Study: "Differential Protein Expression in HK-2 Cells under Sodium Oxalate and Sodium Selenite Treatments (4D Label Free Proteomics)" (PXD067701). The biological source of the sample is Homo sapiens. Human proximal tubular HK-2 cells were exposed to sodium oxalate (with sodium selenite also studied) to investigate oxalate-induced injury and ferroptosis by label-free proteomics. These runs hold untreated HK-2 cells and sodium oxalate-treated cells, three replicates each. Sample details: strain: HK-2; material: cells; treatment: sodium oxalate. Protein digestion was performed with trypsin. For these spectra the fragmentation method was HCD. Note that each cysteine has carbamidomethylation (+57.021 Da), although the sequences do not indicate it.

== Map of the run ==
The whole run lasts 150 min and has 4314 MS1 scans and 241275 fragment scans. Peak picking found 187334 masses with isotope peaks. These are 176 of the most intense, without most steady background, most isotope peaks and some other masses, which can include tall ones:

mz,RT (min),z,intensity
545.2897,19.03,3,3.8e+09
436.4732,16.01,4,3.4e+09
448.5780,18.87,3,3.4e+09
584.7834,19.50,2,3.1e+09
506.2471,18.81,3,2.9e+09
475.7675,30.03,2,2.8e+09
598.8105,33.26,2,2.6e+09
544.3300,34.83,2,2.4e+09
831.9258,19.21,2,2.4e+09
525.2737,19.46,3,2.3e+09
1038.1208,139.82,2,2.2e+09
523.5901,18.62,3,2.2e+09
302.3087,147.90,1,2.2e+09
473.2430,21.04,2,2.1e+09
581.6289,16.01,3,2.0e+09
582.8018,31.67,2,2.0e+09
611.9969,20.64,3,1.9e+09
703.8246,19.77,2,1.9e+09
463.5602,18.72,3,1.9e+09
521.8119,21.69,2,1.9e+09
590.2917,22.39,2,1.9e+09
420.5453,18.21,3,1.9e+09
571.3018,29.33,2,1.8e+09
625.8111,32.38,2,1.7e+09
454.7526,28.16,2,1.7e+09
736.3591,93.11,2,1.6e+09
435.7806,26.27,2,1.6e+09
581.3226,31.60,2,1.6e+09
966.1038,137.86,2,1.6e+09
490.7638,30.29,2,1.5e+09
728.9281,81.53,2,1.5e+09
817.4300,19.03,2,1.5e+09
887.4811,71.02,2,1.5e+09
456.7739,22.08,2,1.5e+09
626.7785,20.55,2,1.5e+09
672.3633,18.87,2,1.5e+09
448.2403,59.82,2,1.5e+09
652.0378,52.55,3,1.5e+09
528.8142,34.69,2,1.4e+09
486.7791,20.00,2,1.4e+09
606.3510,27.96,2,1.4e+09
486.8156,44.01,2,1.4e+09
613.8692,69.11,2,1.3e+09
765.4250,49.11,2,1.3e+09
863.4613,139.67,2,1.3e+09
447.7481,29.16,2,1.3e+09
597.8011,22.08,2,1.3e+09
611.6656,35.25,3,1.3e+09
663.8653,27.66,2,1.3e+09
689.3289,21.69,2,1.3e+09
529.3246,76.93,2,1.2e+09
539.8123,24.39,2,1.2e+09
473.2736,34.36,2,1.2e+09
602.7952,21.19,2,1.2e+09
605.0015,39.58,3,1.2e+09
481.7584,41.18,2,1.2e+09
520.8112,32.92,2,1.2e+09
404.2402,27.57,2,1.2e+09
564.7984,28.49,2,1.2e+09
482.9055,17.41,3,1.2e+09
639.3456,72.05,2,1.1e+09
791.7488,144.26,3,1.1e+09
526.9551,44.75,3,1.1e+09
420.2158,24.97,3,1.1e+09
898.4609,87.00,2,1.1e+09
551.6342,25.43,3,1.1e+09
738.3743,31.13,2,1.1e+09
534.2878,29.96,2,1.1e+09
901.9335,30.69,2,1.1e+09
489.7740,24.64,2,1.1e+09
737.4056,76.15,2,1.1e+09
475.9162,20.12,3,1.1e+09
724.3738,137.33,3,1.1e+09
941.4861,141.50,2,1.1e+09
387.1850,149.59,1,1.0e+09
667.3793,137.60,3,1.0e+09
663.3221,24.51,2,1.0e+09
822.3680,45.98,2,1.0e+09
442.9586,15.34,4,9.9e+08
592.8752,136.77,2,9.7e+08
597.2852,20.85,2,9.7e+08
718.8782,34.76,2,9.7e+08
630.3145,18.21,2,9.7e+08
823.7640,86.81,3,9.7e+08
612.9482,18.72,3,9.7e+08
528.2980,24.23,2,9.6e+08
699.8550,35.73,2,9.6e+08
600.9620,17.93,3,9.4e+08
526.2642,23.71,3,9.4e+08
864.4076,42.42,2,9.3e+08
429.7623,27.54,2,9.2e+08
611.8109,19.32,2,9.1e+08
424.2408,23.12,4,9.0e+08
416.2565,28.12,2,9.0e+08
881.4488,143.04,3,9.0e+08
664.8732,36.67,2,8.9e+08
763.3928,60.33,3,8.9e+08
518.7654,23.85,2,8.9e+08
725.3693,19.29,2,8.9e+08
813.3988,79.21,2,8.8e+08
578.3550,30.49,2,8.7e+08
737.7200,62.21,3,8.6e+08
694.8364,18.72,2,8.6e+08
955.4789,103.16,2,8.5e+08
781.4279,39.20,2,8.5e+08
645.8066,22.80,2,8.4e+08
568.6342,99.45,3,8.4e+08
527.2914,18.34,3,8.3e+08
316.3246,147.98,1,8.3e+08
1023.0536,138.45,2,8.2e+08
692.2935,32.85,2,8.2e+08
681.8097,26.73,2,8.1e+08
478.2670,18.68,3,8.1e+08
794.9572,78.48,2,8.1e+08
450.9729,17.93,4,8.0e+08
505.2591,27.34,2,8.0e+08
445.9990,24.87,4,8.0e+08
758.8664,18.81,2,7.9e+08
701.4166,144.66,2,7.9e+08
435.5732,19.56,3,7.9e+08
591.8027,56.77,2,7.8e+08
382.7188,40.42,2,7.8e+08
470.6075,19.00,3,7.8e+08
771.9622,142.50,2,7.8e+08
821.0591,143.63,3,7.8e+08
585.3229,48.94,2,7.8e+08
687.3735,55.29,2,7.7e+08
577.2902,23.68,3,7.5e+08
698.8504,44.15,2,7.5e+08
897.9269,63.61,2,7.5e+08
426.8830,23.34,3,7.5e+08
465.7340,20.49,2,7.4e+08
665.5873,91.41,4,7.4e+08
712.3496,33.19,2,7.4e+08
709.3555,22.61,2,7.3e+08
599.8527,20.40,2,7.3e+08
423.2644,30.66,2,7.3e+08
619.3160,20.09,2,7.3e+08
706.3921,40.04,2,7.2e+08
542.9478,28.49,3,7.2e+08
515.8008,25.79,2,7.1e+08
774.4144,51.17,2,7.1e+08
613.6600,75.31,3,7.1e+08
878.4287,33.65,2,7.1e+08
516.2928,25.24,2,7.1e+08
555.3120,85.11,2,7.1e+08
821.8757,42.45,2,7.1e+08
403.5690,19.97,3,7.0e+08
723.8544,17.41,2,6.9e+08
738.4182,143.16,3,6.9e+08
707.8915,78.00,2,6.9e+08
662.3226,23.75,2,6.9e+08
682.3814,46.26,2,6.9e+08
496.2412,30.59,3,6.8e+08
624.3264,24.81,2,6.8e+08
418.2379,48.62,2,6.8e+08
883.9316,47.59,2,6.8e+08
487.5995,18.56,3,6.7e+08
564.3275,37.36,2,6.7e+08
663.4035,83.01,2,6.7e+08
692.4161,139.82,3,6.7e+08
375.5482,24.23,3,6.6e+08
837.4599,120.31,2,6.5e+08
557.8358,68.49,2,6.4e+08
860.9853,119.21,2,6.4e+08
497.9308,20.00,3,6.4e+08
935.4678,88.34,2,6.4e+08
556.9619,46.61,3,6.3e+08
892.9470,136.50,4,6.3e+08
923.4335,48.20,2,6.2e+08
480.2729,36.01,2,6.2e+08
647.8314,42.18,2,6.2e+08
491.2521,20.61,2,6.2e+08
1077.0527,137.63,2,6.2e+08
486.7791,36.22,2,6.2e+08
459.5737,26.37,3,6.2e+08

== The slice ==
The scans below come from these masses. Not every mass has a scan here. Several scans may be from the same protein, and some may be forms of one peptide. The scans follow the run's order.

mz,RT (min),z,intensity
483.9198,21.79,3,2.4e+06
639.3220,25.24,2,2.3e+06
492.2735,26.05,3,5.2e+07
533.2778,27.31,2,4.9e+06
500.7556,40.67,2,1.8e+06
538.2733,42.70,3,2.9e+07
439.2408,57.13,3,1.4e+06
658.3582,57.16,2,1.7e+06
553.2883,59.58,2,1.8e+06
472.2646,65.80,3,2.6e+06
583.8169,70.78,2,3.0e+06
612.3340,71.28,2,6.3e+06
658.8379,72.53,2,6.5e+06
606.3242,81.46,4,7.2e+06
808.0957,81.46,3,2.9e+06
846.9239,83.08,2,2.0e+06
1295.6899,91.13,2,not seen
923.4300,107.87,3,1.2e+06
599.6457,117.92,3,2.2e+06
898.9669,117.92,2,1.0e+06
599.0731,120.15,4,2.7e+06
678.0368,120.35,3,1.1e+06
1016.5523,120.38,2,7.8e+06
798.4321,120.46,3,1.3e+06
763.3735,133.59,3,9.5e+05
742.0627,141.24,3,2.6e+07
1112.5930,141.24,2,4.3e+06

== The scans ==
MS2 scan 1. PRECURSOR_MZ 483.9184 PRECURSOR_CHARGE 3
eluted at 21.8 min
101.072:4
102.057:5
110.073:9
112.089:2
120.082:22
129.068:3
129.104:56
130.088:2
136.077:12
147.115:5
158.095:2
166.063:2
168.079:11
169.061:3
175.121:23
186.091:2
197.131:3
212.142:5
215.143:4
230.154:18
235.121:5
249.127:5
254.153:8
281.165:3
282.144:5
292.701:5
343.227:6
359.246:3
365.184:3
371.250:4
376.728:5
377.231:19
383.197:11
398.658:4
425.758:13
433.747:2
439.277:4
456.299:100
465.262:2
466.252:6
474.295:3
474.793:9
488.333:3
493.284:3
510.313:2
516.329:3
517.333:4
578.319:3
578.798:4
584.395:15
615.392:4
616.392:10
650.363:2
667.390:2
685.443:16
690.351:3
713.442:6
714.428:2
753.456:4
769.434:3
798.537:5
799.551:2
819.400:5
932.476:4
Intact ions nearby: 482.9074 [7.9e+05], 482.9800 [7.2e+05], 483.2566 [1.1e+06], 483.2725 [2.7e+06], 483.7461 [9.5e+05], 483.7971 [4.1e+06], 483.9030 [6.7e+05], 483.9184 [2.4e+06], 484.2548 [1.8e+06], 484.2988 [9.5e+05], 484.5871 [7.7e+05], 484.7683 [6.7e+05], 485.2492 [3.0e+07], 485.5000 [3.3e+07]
Putative IDs:
1) FEQLLEEEREK 35%
Annotation: [(101.072, "Q immonium"), (120.082, "F immonium"), (129.104, "y1-H2O"), (130.088, "y1-NH3"), (147.115, "y1"), (249.127, "a2"), (578.798, "y9-NH3++"), (690.351, "y5"), (819.400, "y6"), (932.476, "y7")]

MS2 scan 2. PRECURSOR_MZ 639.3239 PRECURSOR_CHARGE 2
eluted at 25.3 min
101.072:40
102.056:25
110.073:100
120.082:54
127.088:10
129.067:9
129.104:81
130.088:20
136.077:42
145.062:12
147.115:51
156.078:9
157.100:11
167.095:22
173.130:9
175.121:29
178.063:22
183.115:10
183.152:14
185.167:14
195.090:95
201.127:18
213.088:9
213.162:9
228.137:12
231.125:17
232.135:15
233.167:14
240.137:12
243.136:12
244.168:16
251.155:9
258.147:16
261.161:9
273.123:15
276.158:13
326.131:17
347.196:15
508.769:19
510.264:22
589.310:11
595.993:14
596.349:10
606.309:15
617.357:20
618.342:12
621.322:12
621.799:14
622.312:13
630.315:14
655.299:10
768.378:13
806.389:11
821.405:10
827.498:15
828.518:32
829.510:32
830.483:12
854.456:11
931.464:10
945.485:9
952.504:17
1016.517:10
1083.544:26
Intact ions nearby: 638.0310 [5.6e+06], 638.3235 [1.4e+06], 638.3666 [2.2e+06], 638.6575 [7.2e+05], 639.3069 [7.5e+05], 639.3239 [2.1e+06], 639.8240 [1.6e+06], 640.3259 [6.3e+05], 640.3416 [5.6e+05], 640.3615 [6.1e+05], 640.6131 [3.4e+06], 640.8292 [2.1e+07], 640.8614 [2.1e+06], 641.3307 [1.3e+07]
Putative IDs:
1) GHMTDLIYAEK 99%
Annotation: [(102.056, "E immonium"), (110.073, "H immonium"), (129.104, "y1-H2O"), (130.088, "y1-NH3"), (136.077, "Y immonium"), (147.115, "y1"), (167.095, "a2"), (195.090, "b2"), (258.147, "y2-H2O"), (276.158, "y2"), (326.131, "b3"), (347.196, "y3"), (510.264, "y4"), (606.309, "y5-NH3"), (630.315, "precursor-H2O++"), (655.299, "b6"), (768.378, "b7"), (952.504, "y8"), (1083.544, "y9")]

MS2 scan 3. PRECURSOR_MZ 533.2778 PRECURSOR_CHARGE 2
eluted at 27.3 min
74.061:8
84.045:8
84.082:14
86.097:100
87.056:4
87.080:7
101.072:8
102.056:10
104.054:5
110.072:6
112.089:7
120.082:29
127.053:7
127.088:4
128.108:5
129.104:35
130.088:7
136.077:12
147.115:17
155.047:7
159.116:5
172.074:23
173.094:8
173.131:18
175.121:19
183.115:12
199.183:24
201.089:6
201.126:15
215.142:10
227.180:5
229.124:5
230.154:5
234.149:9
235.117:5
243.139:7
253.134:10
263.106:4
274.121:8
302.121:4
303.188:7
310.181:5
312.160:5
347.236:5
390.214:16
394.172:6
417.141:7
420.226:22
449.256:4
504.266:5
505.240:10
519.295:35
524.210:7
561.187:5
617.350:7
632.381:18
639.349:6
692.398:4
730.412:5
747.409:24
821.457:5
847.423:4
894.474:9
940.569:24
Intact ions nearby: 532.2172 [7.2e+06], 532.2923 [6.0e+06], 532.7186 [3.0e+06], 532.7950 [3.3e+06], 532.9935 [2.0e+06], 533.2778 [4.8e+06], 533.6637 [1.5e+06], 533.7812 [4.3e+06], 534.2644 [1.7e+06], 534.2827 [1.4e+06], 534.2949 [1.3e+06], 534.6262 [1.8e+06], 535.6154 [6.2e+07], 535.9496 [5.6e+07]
Putative IDs:
1) GNFDIVSGTR 99%
Annotation: [(74.061, "T immonium"), (86.097, "L/I immonium"), (87.056, "N immonium"), (112.089, "R-NH3 immonium"), (120.082, "F immonium"), (155.047, "b2-NH3"), (172.074, "b2"), (175.121, "y1"), (302.121, "b3-NH3"), (420.226, "y4"), (519.295, "y5"), (632.381, "y6"), (747.409, "y7"), (894.474, "y8")]

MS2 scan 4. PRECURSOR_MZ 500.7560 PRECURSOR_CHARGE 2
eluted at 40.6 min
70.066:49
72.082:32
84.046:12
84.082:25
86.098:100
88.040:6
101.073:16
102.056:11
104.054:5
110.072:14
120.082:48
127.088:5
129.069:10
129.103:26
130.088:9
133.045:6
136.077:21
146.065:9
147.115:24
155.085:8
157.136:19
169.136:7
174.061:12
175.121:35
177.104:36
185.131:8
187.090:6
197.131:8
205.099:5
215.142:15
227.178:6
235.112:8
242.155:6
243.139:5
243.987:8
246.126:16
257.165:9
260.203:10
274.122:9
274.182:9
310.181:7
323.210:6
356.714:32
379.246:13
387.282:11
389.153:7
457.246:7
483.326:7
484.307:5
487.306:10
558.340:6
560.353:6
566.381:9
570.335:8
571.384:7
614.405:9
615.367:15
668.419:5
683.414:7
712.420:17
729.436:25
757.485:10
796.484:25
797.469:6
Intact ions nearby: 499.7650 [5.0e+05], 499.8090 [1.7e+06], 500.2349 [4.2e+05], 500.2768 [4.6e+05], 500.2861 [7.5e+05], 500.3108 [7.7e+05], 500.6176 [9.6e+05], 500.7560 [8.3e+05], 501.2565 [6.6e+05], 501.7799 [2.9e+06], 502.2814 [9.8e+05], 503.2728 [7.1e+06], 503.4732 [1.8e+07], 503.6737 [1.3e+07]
Putative IDs:
1) (ac)-MDPGAALQR 99%
Annotation: [(70.066, "P immonium"), (84.046, "Q-NH3 immonium"), (86.098, "L/I immonium"), (88.040, "D immonium"), (101.073, "Q immonium"), (104.054, "M immonium"), (146.065, "a1"), (174.061, "b1"), (175.121, "y1"), (356.714, "y7++"), (487.306, "y4"), (558.340, "y5"), (615.367, "y6"), (712.420, "y7")]

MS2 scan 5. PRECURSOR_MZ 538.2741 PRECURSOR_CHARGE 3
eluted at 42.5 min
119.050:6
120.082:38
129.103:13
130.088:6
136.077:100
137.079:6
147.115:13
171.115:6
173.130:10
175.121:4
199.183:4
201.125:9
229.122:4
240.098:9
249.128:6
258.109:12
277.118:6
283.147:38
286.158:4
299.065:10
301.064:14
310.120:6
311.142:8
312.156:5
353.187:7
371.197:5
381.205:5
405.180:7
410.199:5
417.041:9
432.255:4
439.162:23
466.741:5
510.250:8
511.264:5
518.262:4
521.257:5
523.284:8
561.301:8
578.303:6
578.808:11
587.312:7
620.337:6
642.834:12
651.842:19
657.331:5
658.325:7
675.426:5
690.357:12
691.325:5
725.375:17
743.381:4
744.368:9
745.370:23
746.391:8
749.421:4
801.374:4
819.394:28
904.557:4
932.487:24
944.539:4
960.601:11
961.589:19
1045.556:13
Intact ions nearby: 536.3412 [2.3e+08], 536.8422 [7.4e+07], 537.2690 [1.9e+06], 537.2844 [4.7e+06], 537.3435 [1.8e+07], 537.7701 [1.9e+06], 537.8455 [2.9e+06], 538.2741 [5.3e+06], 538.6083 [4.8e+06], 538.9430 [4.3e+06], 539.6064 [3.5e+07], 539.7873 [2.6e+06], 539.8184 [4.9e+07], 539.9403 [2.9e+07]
Putative IDs:
1) YFEQLLEEEREK 99%
Annotation: [(120.082, "F immonium"), (129.103, "y1-H2O"), (130.088, "y1-NH3"), (136.077, "Y immonium"), (137.079, "Y immonium isotope"), (147.115, "y1"), (240.098, "EQ-H2O internal"), (258.109, "EQ internal"), (283.147, "a2"), (311.142, "b2"), (353.187, "EQL-H2O internal"), (371.197, "EQL internal"), (405.180, "FEQ internal"), (410.199, "y6++"), (432.255, "y3"), (466.741, "y7++"), (518.262, "FEQL internal"), (523.284, "y8++"), (561.301, "y4"), (578.303, "y9-H2O++"), (578.808, "y9-NH3++"), (587.312, "y9++"), (642.834, "y10-H2O++"), (651.842, "y10++"), (690.357, "y5"), (725.375, "y11++"), (801.374, "y6-H2O"), (819.394, "y6"), (932.487, "y7"), (1045.556, "y8")]

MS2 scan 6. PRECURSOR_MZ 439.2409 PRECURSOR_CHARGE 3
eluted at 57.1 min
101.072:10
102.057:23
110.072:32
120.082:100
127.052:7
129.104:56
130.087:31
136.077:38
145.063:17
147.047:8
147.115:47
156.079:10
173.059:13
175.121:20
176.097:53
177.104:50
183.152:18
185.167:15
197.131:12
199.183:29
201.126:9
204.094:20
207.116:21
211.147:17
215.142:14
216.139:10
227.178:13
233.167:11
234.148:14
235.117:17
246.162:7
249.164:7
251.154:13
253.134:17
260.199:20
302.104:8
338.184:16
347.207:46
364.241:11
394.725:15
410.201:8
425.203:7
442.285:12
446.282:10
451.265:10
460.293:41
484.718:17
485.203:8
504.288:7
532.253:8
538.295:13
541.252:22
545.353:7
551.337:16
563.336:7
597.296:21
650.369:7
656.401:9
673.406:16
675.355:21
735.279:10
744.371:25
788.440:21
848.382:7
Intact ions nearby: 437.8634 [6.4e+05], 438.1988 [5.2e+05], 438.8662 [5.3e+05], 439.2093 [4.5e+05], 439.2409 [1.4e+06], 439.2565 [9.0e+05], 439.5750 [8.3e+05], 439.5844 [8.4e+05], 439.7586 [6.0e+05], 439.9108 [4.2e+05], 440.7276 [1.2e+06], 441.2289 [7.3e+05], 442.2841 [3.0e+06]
Putative IDs:
1) DGEIILHLYDK 99%
Annotation: [(102.057, "E immonium"), (110.072, "H immonium"), (129.104, "y1-H2O"), (130.087, "y1-NH3"), (136.077, "Y immonium"), (145.063, "a2"), (147.115, "y1"), (173.059, "b2"), (302.104, "b3"), (338.184, "y5++"), (364.241, "ILH internal"), (394.725, "y6++"), (425.203, "y3"), (451.265, "y7++"), (538.295, "y4"), (675.355, "y5"), (788.440, "y6")]

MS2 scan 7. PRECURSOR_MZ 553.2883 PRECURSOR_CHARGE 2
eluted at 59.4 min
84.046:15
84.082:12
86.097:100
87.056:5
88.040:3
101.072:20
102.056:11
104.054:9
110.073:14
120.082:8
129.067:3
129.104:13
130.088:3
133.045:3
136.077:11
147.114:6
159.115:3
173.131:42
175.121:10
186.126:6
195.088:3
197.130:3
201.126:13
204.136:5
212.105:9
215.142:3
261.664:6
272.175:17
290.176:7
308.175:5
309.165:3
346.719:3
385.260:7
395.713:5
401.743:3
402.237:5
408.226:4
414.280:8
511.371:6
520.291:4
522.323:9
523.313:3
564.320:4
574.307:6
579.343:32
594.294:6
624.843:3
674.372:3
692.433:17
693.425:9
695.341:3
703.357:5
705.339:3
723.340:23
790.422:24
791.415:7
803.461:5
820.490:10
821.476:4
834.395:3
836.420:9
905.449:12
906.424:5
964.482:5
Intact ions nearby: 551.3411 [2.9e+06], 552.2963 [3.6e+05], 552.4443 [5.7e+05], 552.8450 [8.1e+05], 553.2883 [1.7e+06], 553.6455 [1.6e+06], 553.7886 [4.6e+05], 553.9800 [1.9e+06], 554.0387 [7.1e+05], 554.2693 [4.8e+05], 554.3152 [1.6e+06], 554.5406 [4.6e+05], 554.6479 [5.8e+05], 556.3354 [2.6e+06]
Putative IDs:
1) TVDPEELFR 45%
Annotation: [(84.046, "E-H2O immonium"), (86.097, "L/I immonium"), (88.040, "D immonium"), (102.056, "E immonium"), (120.082, "F immonium"), (173.131, "a2"), (175.121, "y1"), (201.126, "b2"), (395.713, "y6++"), (564.320, "y4"), (790.422, "y6"), (905.449, "y7")]

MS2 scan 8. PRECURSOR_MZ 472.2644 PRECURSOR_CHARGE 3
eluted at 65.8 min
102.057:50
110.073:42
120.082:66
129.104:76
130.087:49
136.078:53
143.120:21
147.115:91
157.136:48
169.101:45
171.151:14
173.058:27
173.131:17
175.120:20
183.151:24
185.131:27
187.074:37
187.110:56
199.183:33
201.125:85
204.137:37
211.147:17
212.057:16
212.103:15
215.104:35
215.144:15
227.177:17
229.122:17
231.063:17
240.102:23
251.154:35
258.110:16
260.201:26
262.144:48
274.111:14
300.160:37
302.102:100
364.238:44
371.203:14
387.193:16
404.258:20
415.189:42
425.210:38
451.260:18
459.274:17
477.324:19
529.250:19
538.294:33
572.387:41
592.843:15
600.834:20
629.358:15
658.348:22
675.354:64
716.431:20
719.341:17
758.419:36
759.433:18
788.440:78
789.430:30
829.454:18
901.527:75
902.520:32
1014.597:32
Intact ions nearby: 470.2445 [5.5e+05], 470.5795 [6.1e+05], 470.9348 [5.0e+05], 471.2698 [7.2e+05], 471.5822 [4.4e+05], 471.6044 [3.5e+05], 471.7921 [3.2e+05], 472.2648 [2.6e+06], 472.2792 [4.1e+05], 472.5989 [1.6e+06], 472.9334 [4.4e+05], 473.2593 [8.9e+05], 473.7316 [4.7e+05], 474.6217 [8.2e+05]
Compared with scan 6, this peptide measures about 99.07 Da heavier. Shared peaks include that scan's y1, y3, y4, y5, y6 and y7++.
Putative IDs:
1) VDGEIILHLYDK 99%
Annotation: [(102.057, "E immonium"), (110.073, "H immonium"), (129.104, "y1-H2O"), (130.087, "y1-NH3"), (136.078, "Y immonium"), (147.115, "y1"), (187.110, "a2"), (215.104, "b2"), (262.144, "y2"), (300.160, "GEI internal"), (302.102, "DGE internal"), (364.238, "ILH internal"), (415.189, "DGEI internal"), (425.210, "y3"), (451.260, "y7++"), (477.324, "IILH internal"), (529.250, "HLYD internal"), (538.294, "y4"), (600.834, "y10++"), (658.348, "y11++"), (675.354, "y5"), (788.440, "y6"), (901.527, "y7"), (1014.597, "y8")]

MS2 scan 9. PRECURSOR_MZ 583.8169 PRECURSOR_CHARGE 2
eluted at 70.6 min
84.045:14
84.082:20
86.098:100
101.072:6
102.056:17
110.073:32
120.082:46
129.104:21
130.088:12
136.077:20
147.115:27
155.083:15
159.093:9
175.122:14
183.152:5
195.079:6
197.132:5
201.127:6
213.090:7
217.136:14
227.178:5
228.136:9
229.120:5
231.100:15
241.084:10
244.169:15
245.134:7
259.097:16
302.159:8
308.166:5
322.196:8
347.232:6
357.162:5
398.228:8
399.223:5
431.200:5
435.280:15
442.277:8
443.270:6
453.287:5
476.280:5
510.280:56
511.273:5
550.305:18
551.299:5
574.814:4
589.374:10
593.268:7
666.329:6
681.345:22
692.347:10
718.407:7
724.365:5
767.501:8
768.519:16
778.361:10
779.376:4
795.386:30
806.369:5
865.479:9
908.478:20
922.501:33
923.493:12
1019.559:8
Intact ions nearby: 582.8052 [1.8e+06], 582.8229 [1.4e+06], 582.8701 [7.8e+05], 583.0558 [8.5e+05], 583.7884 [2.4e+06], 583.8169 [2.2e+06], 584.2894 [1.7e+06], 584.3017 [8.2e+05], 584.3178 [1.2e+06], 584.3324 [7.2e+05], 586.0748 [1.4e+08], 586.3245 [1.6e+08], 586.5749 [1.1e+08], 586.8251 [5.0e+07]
Putative IDs:
1) FPGFEIETVK 99%
Annotation: [(84.045, "E-H2O immonium"), (84.082, "K-NH3 immonium"), (86.098, "L/I immonium"), (102.056, "E immonium"), (120.082, "F immonium"), (129.104, "y1-H2O"), (130.088, "y1-NH3"), (147.115, "y1"), (217.136, "a2"), (245.134, "b2"), (302.159, "b3"), (347.232, "y3"), (431.200, "PGFE internal"), (476.280, "y4"), (510.280, "y9++"), (574.814, "precursor-H2O++"), (718.407, "y6"), (865.479, "y7"), (922.501, "y8"), (1019.559, "y9")]

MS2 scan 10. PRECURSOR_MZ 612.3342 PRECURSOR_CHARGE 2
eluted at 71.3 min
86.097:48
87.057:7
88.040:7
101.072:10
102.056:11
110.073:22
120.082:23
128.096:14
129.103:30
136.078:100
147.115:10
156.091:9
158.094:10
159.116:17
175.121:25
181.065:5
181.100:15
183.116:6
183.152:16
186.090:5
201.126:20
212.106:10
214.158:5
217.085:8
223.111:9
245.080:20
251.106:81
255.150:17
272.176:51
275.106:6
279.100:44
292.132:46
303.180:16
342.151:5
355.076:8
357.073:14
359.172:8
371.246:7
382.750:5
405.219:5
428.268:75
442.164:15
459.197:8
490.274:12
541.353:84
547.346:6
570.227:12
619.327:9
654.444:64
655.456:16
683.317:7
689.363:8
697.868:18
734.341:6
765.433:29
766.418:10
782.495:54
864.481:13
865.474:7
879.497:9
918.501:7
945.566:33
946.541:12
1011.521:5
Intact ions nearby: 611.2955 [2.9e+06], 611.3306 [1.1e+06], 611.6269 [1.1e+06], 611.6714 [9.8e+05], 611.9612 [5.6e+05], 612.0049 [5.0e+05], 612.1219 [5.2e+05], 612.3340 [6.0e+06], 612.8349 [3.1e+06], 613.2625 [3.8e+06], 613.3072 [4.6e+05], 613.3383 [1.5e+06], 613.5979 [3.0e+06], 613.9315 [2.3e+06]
Putative IDs:
1) DYYQILGVPR 99%
Annotation: [(86.097, "L/I immonium"), (88.040, "a1"), (101.072, "Q immonium"), (136.078, "Y immonium"), (158.094, "y1-NH3"), (175.121, "y1"), (251.106, "a2"), (255.150, "y2-NH3"), (272.176, "y2"), (279.100, "b2"), (292.132, "YQ internal"), (371.246, "y3"), (405.219, "YQI internal"), (428.268, "y4"), (442.164, "b3"), (541.353, "y5"), (570.227, "b4"), (654.444, "y6"), (683.317, "b5"), (782.495, "y7"), (945.566, "y8")]

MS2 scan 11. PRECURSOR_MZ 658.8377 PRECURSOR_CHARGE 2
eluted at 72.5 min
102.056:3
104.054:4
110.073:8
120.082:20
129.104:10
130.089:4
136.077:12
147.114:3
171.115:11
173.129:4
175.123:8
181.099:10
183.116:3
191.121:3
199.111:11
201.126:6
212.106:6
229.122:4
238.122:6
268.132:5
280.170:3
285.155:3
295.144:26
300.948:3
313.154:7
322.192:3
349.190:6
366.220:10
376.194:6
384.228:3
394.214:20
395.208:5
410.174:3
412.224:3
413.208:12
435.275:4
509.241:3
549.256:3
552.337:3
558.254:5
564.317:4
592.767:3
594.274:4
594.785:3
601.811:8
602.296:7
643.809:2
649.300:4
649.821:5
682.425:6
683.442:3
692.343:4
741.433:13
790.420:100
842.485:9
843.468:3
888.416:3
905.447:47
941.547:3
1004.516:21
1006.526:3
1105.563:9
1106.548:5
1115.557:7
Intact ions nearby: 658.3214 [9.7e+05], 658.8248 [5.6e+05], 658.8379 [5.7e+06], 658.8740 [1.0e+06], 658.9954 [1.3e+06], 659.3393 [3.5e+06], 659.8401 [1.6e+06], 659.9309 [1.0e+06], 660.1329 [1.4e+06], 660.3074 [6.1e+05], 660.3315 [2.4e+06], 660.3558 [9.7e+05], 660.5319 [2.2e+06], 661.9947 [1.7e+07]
Putative IDs:
1) GGPTVDPEELFR 99%
Annotation: [(102.056, "E immonium"), (120.082, "F immonium"), (171.115, "PT-CO internal"), (173.129, "TV-CO internal"), (175.123, "y1"), (181.099, "PT-H2O internal"), (183.116, "TV-H2O internal"), (199.111, "PT internal"), (201.126, "TV internal"), (212.106, "b3"), (295.144, "b4-H2O"), (313.154, "b4"), (322.192, "y2"), (384.228, "a5"), (394.214, "b5-H2O"), (412.224, "b5"), (413.208, "PTVD internal"), (435.275, "y3"), (509.241, "b6-H2O"), (564.317, "y4"), (601.811, "y10++"), (790.420, "y6"), (888.416, "y7-NH3"), (905.447, "y7"), (1004.516, "y8"), (1105.563, "y9")]

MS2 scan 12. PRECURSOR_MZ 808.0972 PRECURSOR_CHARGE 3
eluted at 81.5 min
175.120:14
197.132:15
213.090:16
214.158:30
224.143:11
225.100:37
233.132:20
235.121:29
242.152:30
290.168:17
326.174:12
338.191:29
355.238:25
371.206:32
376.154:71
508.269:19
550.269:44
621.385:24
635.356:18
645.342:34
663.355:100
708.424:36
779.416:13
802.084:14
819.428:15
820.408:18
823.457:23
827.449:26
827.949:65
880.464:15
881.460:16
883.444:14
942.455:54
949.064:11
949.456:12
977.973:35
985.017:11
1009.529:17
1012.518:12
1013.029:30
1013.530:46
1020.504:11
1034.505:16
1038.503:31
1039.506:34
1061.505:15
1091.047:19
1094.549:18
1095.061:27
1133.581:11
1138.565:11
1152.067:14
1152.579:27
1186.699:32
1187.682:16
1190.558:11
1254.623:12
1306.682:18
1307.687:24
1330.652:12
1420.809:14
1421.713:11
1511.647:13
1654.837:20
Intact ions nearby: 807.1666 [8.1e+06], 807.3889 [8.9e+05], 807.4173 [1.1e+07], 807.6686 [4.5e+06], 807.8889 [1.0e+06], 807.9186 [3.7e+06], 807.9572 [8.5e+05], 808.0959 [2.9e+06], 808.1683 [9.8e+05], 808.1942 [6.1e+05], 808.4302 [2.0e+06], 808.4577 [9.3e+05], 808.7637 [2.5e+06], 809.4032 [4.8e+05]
Putative IDs:
1) QLLIAPFKEEDEWDSPHIVR 99%
Annotation: [(175.120, "y1"), (214.158, "a2"), (224.143, "b2-H2O"), (242.152, "b2"), (355.238, "b3"), (621.385, "y5"), (708.424, "y6"), (802.084, "precursor-H2O+++"), (820.408, "y13++"), (823.457, "y7"), (942.455, "y15++"), (977.973, "y16++"), (1009.529, "y8"), (1034.505, "y17++"), (1091.047, "y18++"), (1138.565, "y9"), (1511.647, "y12")]

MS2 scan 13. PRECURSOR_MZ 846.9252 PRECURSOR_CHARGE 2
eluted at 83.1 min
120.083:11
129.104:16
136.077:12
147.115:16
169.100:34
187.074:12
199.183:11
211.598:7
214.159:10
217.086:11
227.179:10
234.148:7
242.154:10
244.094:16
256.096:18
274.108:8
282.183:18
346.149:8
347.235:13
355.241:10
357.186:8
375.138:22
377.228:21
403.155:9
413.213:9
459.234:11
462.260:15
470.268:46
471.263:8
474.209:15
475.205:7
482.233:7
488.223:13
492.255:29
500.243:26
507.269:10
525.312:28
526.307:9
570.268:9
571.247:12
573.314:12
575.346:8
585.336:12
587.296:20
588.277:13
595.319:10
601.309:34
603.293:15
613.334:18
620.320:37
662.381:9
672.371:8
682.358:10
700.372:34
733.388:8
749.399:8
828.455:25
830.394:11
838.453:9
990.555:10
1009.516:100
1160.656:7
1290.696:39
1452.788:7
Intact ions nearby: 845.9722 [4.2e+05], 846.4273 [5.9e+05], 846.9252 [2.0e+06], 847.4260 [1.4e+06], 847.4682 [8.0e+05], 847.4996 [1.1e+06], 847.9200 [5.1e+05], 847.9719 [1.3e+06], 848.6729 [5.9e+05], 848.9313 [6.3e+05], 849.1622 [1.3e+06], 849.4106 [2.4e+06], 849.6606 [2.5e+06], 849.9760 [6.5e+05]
Putative IDs:
1) DTGEPAIPEYISCLK 98%
Annotation: [(129.104, "y1-H2O"), (136.077, "Y immonium"), (147.115, "y1"), (217.086, "b2"), (256.096, "b3-H2O"), (274.108, "b3"), (282.183, "PAI internal"), (403.155, "b4"), (507.269, "y4"), (571.247, "b6"), (1009.516, "y8"), (1290.696, "y11")]

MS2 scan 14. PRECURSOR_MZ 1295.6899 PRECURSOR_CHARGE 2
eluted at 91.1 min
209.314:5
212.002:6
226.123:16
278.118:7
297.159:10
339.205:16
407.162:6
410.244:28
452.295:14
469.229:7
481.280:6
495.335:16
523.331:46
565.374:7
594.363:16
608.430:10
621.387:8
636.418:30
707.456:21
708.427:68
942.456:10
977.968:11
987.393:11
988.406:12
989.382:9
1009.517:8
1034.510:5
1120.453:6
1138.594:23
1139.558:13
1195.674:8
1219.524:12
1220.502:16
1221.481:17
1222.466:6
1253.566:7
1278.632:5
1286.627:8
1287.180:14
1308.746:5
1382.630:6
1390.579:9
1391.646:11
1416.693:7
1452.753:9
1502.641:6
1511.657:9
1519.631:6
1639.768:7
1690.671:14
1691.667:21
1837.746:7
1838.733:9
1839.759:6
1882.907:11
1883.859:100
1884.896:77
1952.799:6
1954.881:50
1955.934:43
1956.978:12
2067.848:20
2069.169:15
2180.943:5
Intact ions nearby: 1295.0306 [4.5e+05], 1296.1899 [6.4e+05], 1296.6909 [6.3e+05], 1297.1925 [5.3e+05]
Against scan 12, this peptide measures about 168.10 Da heavier. Recurring here: that scan's y5, y6, y8, y12, y15++, y16++ and y17++. Moved by the same mass: that scan's b2 to 410.244 (b4 here), b3 to 523.331 (b5 here).
Putative IDs:
1) APQLLIAPFKEEDEWDSPHIVR 99%
Annotation: [(297.159, "b3"), (339.205, "PQL internal"), (410.244, "b4"), (523.331, "b5"), (565.374, "PQLLI internal"), (621.387, "y5"), (636.418, "b6"), (707.456, "b7"), (708.427, "y6"), (942.456, "y15++"), (977.968, "y16++"), (1009.517, "y8"), (1034.510, "y17++"), (1138.594, "y19-H2O++"), (1253.566, "y10"), (1287.180, "precursor-NH3++"), (1382.630, "y11"), (1452.753, "b13"), (1511.657, "y12"), (1639.768, "y13"), (1882.907, "b16"), (1883.859, "y15")]

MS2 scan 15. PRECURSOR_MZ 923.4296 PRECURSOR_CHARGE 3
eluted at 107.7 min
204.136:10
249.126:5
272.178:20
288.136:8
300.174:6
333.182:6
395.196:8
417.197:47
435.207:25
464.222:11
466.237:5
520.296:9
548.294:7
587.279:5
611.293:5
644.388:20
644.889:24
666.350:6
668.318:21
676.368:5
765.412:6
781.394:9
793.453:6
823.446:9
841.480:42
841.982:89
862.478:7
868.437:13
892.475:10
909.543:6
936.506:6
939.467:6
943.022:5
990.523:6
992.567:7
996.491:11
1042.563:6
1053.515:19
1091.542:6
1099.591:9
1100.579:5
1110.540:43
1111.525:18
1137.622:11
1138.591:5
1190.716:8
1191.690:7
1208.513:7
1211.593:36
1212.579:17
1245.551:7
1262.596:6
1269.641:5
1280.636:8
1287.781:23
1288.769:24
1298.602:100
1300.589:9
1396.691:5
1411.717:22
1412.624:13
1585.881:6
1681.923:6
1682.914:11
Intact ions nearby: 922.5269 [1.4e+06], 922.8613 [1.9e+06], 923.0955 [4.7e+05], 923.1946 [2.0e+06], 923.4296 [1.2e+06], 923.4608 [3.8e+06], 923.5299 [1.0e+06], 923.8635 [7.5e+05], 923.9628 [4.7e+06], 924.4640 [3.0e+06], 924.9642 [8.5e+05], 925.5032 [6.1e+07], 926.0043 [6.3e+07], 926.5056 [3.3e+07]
Putative IDs: unassigned

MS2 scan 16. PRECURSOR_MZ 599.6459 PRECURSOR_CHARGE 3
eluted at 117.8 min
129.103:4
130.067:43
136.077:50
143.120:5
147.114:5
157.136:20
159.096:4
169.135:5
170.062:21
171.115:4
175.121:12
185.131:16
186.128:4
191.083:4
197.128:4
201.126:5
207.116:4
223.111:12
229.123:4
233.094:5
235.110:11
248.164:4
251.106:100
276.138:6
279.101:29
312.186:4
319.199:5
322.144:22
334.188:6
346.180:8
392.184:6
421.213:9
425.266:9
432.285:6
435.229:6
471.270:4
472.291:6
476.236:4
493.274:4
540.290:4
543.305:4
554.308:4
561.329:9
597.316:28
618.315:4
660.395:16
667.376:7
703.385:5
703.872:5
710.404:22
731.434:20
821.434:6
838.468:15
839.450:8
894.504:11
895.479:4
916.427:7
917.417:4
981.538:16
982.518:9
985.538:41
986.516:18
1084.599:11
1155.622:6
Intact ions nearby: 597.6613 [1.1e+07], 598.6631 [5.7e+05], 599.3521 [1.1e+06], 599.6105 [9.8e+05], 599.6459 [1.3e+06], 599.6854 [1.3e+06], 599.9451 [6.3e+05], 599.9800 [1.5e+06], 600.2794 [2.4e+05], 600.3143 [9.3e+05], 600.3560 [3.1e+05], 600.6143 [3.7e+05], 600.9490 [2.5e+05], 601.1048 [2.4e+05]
Putative IDs:
1) DYLSYAVFQLGDLHR 99%
Annotation: [(136.077, "Y immonium"), (143.120, "AV-CO internal"), (171.115, "AV internal"), (175.121, "y1"), (201.126, "LS internal"), (207.116, "YA-CO internal"), (229.123, "DL internal"), (235.110, "YA internal"), (251.106, "a2"), (276.138, "FQ internal"), (279.101, "b2"), (312.186, "y2"), (322.144, "SYA internal"), (392.184, "b3"), (421.213, "SYAV internal"), (425.266, "y3"), (435.229, "LSYA internal"), (493.274, "y8++"), (540.290, "y4"), (597.316, "y5"), (703.385, "y12++"), (710.404, "y6"), (821.434, "y7-NH3"), (838.468, "y7"), (985.538, "y8"), (1084.599, "y9"), (1155.622, "y10")]

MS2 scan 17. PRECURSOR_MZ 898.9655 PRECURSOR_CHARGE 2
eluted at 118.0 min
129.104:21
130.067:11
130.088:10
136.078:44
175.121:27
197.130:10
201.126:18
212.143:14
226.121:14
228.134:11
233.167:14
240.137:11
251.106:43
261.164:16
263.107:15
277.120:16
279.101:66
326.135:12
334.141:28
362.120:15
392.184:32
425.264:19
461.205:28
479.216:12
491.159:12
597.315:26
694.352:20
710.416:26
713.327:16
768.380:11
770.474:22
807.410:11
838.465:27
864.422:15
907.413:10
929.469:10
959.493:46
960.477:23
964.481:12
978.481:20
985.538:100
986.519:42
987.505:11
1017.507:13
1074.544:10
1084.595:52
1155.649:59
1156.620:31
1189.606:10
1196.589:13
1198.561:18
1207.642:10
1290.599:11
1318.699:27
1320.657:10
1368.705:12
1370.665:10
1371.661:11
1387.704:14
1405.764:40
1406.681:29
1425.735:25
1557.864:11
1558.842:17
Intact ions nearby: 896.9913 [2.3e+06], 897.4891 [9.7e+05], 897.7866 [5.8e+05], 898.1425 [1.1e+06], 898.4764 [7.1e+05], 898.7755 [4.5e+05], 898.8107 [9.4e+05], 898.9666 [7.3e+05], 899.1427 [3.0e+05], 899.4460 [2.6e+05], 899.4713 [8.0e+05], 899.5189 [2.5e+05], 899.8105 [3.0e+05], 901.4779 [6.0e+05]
Same neutral mass as scan 16, at another charge and at about the same time. The peaks in common include scan 16's b2, b3, y1, y3, y5, y7, y8 and y9.
Putative IDs:
1) DYLSYAVFQLGDLHR 99%
Annotation: [(136.078, "Y immonium"), (175.121, "y1"), (201.126, "LS internal"), (251.106, "a2"), (279.101, "b2"), (392.184, "b3"), (425.264, "y3"), (461.205, "b4-H2O"), (479.216, "b4"), (597.315, "y5"), (694.352, "y12-H2O++"), (713.327, "b6"), (838.465, "y7"), (985.538, "y8"), (1084.595, "y9"), (1155.649, "y10"), (1318.699, "y11"), (1387.704, "y12-H2O")]

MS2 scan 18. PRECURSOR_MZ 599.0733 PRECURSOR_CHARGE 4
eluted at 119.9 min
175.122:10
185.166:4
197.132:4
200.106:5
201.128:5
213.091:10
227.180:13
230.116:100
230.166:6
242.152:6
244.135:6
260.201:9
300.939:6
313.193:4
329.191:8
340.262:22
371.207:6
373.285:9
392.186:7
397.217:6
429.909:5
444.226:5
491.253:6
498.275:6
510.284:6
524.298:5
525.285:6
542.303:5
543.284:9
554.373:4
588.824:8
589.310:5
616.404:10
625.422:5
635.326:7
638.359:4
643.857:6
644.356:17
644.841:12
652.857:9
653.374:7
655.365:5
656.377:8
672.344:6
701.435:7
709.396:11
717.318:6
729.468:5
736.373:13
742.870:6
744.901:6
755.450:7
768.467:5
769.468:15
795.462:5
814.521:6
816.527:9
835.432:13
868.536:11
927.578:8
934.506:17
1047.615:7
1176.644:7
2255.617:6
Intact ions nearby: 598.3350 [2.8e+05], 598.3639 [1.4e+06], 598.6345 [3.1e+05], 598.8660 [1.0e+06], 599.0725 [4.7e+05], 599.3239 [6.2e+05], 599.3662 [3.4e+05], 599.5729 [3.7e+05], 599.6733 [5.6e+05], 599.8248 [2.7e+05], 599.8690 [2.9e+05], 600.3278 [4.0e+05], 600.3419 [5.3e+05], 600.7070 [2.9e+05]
Putative IDs:
1) QALTEFNTAIQEIVVTHWHR 99%
Annotation: [(175.122, "y1"), (200.106, "b2"), (313.193, "b3"), (397.217, "b4-NH3"), (491.253, "LTEF internal"), (524.298, "y8++"), (543.284, "b5"), (588.824, "y9++"), (635.326, "y4"), (643.857, "y10-H2O++"), (652.857, "y10++"), (672.344, "b6-H2O"), (709.396, "y11++"), (736.373, "y5"), (744.901, "y12++"), (835.432, "y6"), (934.506, "y7"), (1047.615, "y8"), (1176.644, "y9")]

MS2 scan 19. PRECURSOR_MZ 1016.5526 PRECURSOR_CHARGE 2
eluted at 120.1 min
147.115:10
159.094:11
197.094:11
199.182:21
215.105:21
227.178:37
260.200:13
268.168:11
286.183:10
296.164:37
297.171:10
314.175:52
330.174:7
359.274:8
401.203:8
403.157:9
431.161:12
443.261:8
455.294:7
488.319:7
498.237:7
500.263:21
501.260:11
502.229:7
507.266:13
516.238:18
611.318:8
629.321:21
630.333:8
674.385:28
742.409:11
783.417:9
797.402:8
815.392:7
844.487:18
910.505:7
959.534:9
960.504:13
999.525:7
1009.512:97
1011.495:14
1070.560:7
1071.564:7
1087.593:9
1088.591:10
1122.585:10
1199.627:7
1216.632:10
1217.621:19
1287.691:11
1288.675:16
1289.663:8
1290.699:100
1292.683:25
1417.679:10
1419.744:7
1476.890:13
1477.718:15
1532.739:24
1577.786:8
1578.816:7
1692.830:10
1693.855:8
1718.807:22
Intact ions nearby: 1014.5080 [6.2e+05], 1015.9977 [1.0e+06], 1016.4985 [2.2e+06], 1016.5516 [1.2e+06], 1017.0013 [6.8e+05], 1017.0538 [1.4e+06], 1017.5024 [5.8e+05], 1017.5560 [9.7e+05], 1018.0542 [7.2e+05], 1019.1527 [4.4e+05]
Against scan 13, this peptide measures about 339.25 Da heavier. The peaks in common include that scan's y1, y4, y8 and y11. Shifted by that mass: that scan's b4 to 742.409 (b7 here), b6 to 910.505 (b9 here).
Putative IDs:
1) ILIDTGEPAIPEYISCLK 99%
Annotation: [(147.115, "y1"), (199.182, "a2"), (227.178, "b2"), (260.200, "y2"), (455.294, "b4"), (507.266, "y4"), (742.409, "b7"), (783.417, "y6"), (910.505, "b9"), (1009.512, "y8"), (1122.585, "y9"), (1290.699, "y11"), (1419.744, "y12"), (1577.786, "y14"), (1692.830, "y15")]

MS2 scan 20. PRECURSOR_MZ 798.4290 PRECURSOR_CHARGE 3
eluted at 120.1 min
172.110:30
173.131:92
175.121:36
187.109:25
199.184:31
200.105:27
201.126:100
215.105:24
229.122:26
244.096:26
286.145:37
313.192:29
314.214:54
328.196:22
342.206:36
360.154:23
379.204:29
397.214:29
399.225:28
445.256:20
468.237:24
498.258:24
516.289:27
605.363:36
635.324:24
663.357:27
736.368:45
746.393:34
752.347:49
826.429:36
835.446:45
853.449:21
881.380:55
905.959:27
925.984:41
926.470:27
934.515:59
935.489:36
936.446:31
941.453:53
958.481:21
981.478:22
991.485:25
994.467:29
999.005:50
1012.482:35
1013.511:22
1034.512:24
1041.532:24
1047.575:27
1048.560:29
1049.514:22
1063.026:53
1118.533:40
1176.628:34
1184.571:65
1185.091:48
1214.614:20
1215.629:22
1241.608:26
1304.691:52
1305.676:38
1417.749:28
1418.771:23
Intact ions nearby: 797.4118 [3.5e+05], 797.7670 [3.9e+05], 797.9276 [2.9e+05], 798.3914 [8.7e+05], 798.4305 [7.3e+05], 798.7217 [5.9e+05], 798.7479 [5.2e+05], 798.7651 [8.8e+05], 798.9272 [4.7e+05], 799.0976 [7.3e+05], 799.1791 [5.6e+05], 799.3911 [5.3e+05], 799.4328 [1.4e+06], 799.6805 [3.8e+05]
The same neutral mass as scan 18, at another charge and at about the same time. The peaks in common include scan 18's b2, b3, y1, y4, y5, y6, y7 and y9.
Putative IDs:
1) QALTEFNTAIQEIVVTHWHR 99%
Annotation: [(172.110, "a2"), (175.121, "y1"), (200.105, "b2"), (313.192, "b3"), (342.206, "EIV internal"), (397.214, "b4-NH3"), (498.258, "y3"), (635.324, "y4"), (736.368, "y5"), (835.446, "y6"), (925.984, "y15++"), (934.515, "y7"), (958.481, "b9-H2O"), (1041.532, "b18++"), (1047.575, "y8"), (1176.628, "y9"), (1304.691, "y10"), (1417.749, "y11")]

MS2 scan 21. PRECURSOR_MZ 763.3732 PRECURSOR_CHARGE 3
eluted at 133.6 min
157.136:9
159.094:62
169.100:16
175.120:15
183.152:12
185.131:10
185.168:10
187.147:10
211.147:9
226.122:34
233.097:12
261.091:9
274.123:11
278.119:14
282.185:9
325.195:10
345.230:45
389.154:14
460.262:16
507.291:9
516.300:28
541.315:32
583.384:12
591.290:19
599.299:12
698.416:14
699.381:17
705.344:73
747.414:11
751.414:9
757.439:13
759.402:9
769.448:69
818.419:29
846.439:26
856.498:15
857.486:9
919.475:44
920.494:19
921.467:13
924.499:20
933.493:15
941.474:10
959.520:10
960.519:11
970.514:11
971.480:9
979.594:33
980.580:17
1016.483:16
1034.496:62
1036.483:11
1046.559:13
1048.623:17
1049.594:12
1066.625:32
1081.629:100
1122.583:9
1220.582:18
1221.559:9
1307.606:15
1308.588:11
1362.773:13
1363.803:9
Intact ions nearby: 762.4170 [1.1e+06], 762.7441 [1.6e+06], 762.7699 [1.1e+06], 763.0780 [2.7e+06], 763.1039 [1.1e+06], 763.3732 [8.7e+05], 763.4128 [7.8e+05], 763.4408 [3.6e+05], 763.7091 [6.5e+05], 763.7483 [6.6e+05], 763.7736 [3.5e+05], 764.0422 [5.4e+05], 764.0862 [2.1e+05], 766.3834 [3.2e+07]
Putative IDs:
1) YNEGDYYHTVLWMEQVLK 75%
Annotation: [(159.094, "W immonium"), (261.091, "b2-NH3"), (278.119, "b2"), (389.154, "b3-H2O"), (747.414, "y6"), (846.439, "y13-H2O++"), (933.493, "y7"), (941.474, "y15++")]

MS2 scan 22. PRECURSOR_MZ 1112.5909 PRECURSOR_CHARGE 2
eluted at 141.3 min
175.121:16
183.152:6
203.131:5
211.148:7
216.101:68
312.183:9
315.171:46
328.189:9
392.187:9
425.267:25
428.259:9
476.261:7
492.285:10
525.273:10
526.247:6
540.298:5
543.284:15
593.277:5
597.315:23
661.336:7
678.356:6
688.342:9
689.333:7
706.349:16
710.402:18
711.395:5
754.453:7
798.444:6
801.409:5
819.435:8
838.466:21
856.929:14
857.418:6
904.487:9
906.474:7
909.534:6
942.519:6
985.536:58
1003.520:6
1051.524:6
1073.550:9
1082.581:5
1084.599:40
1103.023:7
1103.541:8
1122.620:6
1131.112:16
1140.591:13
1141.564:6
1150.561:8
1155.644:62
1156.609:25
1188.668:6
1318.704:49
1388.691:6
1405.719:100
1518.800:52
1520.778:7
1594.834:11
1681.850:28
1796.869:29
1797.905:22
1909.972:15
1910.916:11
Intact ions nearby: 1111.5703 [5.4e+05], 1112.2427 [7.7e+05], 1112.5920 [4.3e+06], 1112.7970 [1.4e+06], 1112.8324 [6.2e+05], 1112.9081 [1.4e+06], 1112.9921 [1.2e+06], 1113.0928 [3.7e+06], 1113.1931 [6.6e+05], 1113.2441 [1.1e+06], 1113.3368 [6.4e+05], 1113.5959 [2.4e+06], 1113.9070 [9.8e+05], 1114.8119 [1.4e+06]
Against scan 17, this peptide measures about 427.25 Da heavier. Shared peaks include scan 17's y1, y3, y5, y7, y8, y9, y10 and y11. Moved by the same mass: that scan's b2 to 706.349 (b6 here), b3 to 819.435 (b7 here), b4 to 906.474 (b8 here), b6 to 1140.591 (b10 here).
Putative IDs:
1) SQVLDYLSYAVFQLGDLHR 99%
Annotation: [(175.121, "y1"), (216.101, "b2"), (312.183, "y2"), (315.171, "b3"), (328.189, "VLD internal"), (392.187, "LDY internal"), (425.267, "y3"), (428.259, "b4"), (525.273, "b5-H2O"), (526.247, "b5-NH3"), (540.298, "y4"), (543.284, "b5"), (597.315, "y5"), (678.356, "a6"), (688.342, "b6-H2O"), (689.333, "b6-NH3"), (706.349, "b6"), (710.402, "y6"), (801.409, "b7-H2O"), (819.435, "b7"), (838.466, "y7"), (906.474, "b8"), (985.536, "y8"), (1051.524, "b9-H2O"), (1084.599, "y9"), (1140.591, "b10"), (1155.644, "y10"), (1318.704, "y11"), (1388.691, "y12-NH3"), (1405.719, "y12"), (1518.800, "y13"), (1909.972, "y16")]

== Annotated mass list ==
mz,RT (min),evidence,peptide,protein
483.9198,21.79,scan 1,FEQLLEEEREK (only a guess),"P4HA2, if the peptide is right"
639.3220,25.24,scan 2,GHMTDLIYAEK,P4HA2
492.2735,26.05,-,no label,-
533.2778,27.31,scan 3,GNFDIVSGTR,DPM1
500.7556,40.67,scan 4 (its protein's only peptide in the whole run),(ac)-MDPGAALQR,RAB12 (rests on one peptide)
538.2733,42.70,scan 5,YFEQLLEEEREK,P4HA2
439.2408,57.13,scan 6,DGEIILHLYDK,ASNS
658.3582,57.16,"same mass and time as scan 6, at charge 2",DGEIILHLYDK,ASNS
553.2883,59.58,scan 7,TVDPEELFR (only a guess),"DNAJA3, if the peptide is right"
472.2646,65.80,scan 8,VDGEIILHLYDK,ASNS
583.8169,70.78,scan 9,FPGFEIETVK,ASNS
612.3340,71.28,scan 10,DYYQILGVPR,DNAJA3
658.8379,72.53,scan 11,GGPTVDPEELFR,DNAJA3
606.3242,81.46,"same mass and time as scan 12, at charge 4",QLLIAPFKEEDEWDSPHIVR,P4HA2
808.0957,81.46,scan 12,QLLIAPFKEEDEWDSPHIVR,P4HA2
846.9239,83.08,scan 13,DTGEPAIPEYISCLK,LACTB2
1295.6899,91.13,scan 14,APQLLIAPFKEEDEWDSPHIVR,P4HA2
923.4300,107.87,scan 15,no label,-
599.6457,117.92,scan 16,DYLSYAVFQLGDLHR,P4HA2
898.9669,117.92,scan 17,DYLSYAVFQLGDLHR,P4HA2
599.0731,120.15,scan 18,QALTEFNTAIQEIVVTHWHR,LACTB2
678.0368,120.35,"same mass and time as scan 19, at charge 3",ILIDTGEPAIPEYISCLK,LACTB2
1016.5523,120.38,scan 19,ILIDTGEPAIPEYISCLK,LACTB2
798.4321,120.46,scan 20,QALTEFNTAIQEIVVTHWHR,LACTB2
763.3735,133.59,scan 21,YNEGDYYHTVLWMEQVLK (uncertain),"P4HA2, if the peptide is right"
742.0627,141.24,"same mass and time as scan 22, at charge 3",SQVLDYLSYAVFQLGDLHR,P4HA2
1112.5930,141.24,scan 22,SQVLDYLSYAVFQLGDLHR,P4HA2

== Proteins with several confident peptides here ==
- Scans 2, 5, 12, 14, 16, 17 and 22: 6 peptides of Prolyl 4-hydroxylase subunit alpha-2 (P4HA2, O15460). These scans cover residues 28-38, 207-225, 249-260 and 319-340 of its 535 residues. Scans 1 and 21 may belong here too.
- Scans 6, 8 and 9: 3 peptides of Asparagine synthetase [glutamine-hydrolyzing] (ASNS, P08243). These scans cover residues 96-107 and 223-232 of its 561 residues.
- Scans 10 and 11: 2 peptides of DnaJ homolog subfamily A member 3, mitochondrial (DNAJA3, Q96EY1). These scans cover residues 93-102 and 176-187 of its 480 residues. Scan 7 may belong here too.
- Scans 13, 18, 19 and 20: 3 peptides of Endoribonuclease LACTB2 (LACTB2, Q53H82). These scans cover residues 43-80 of its 288 residues.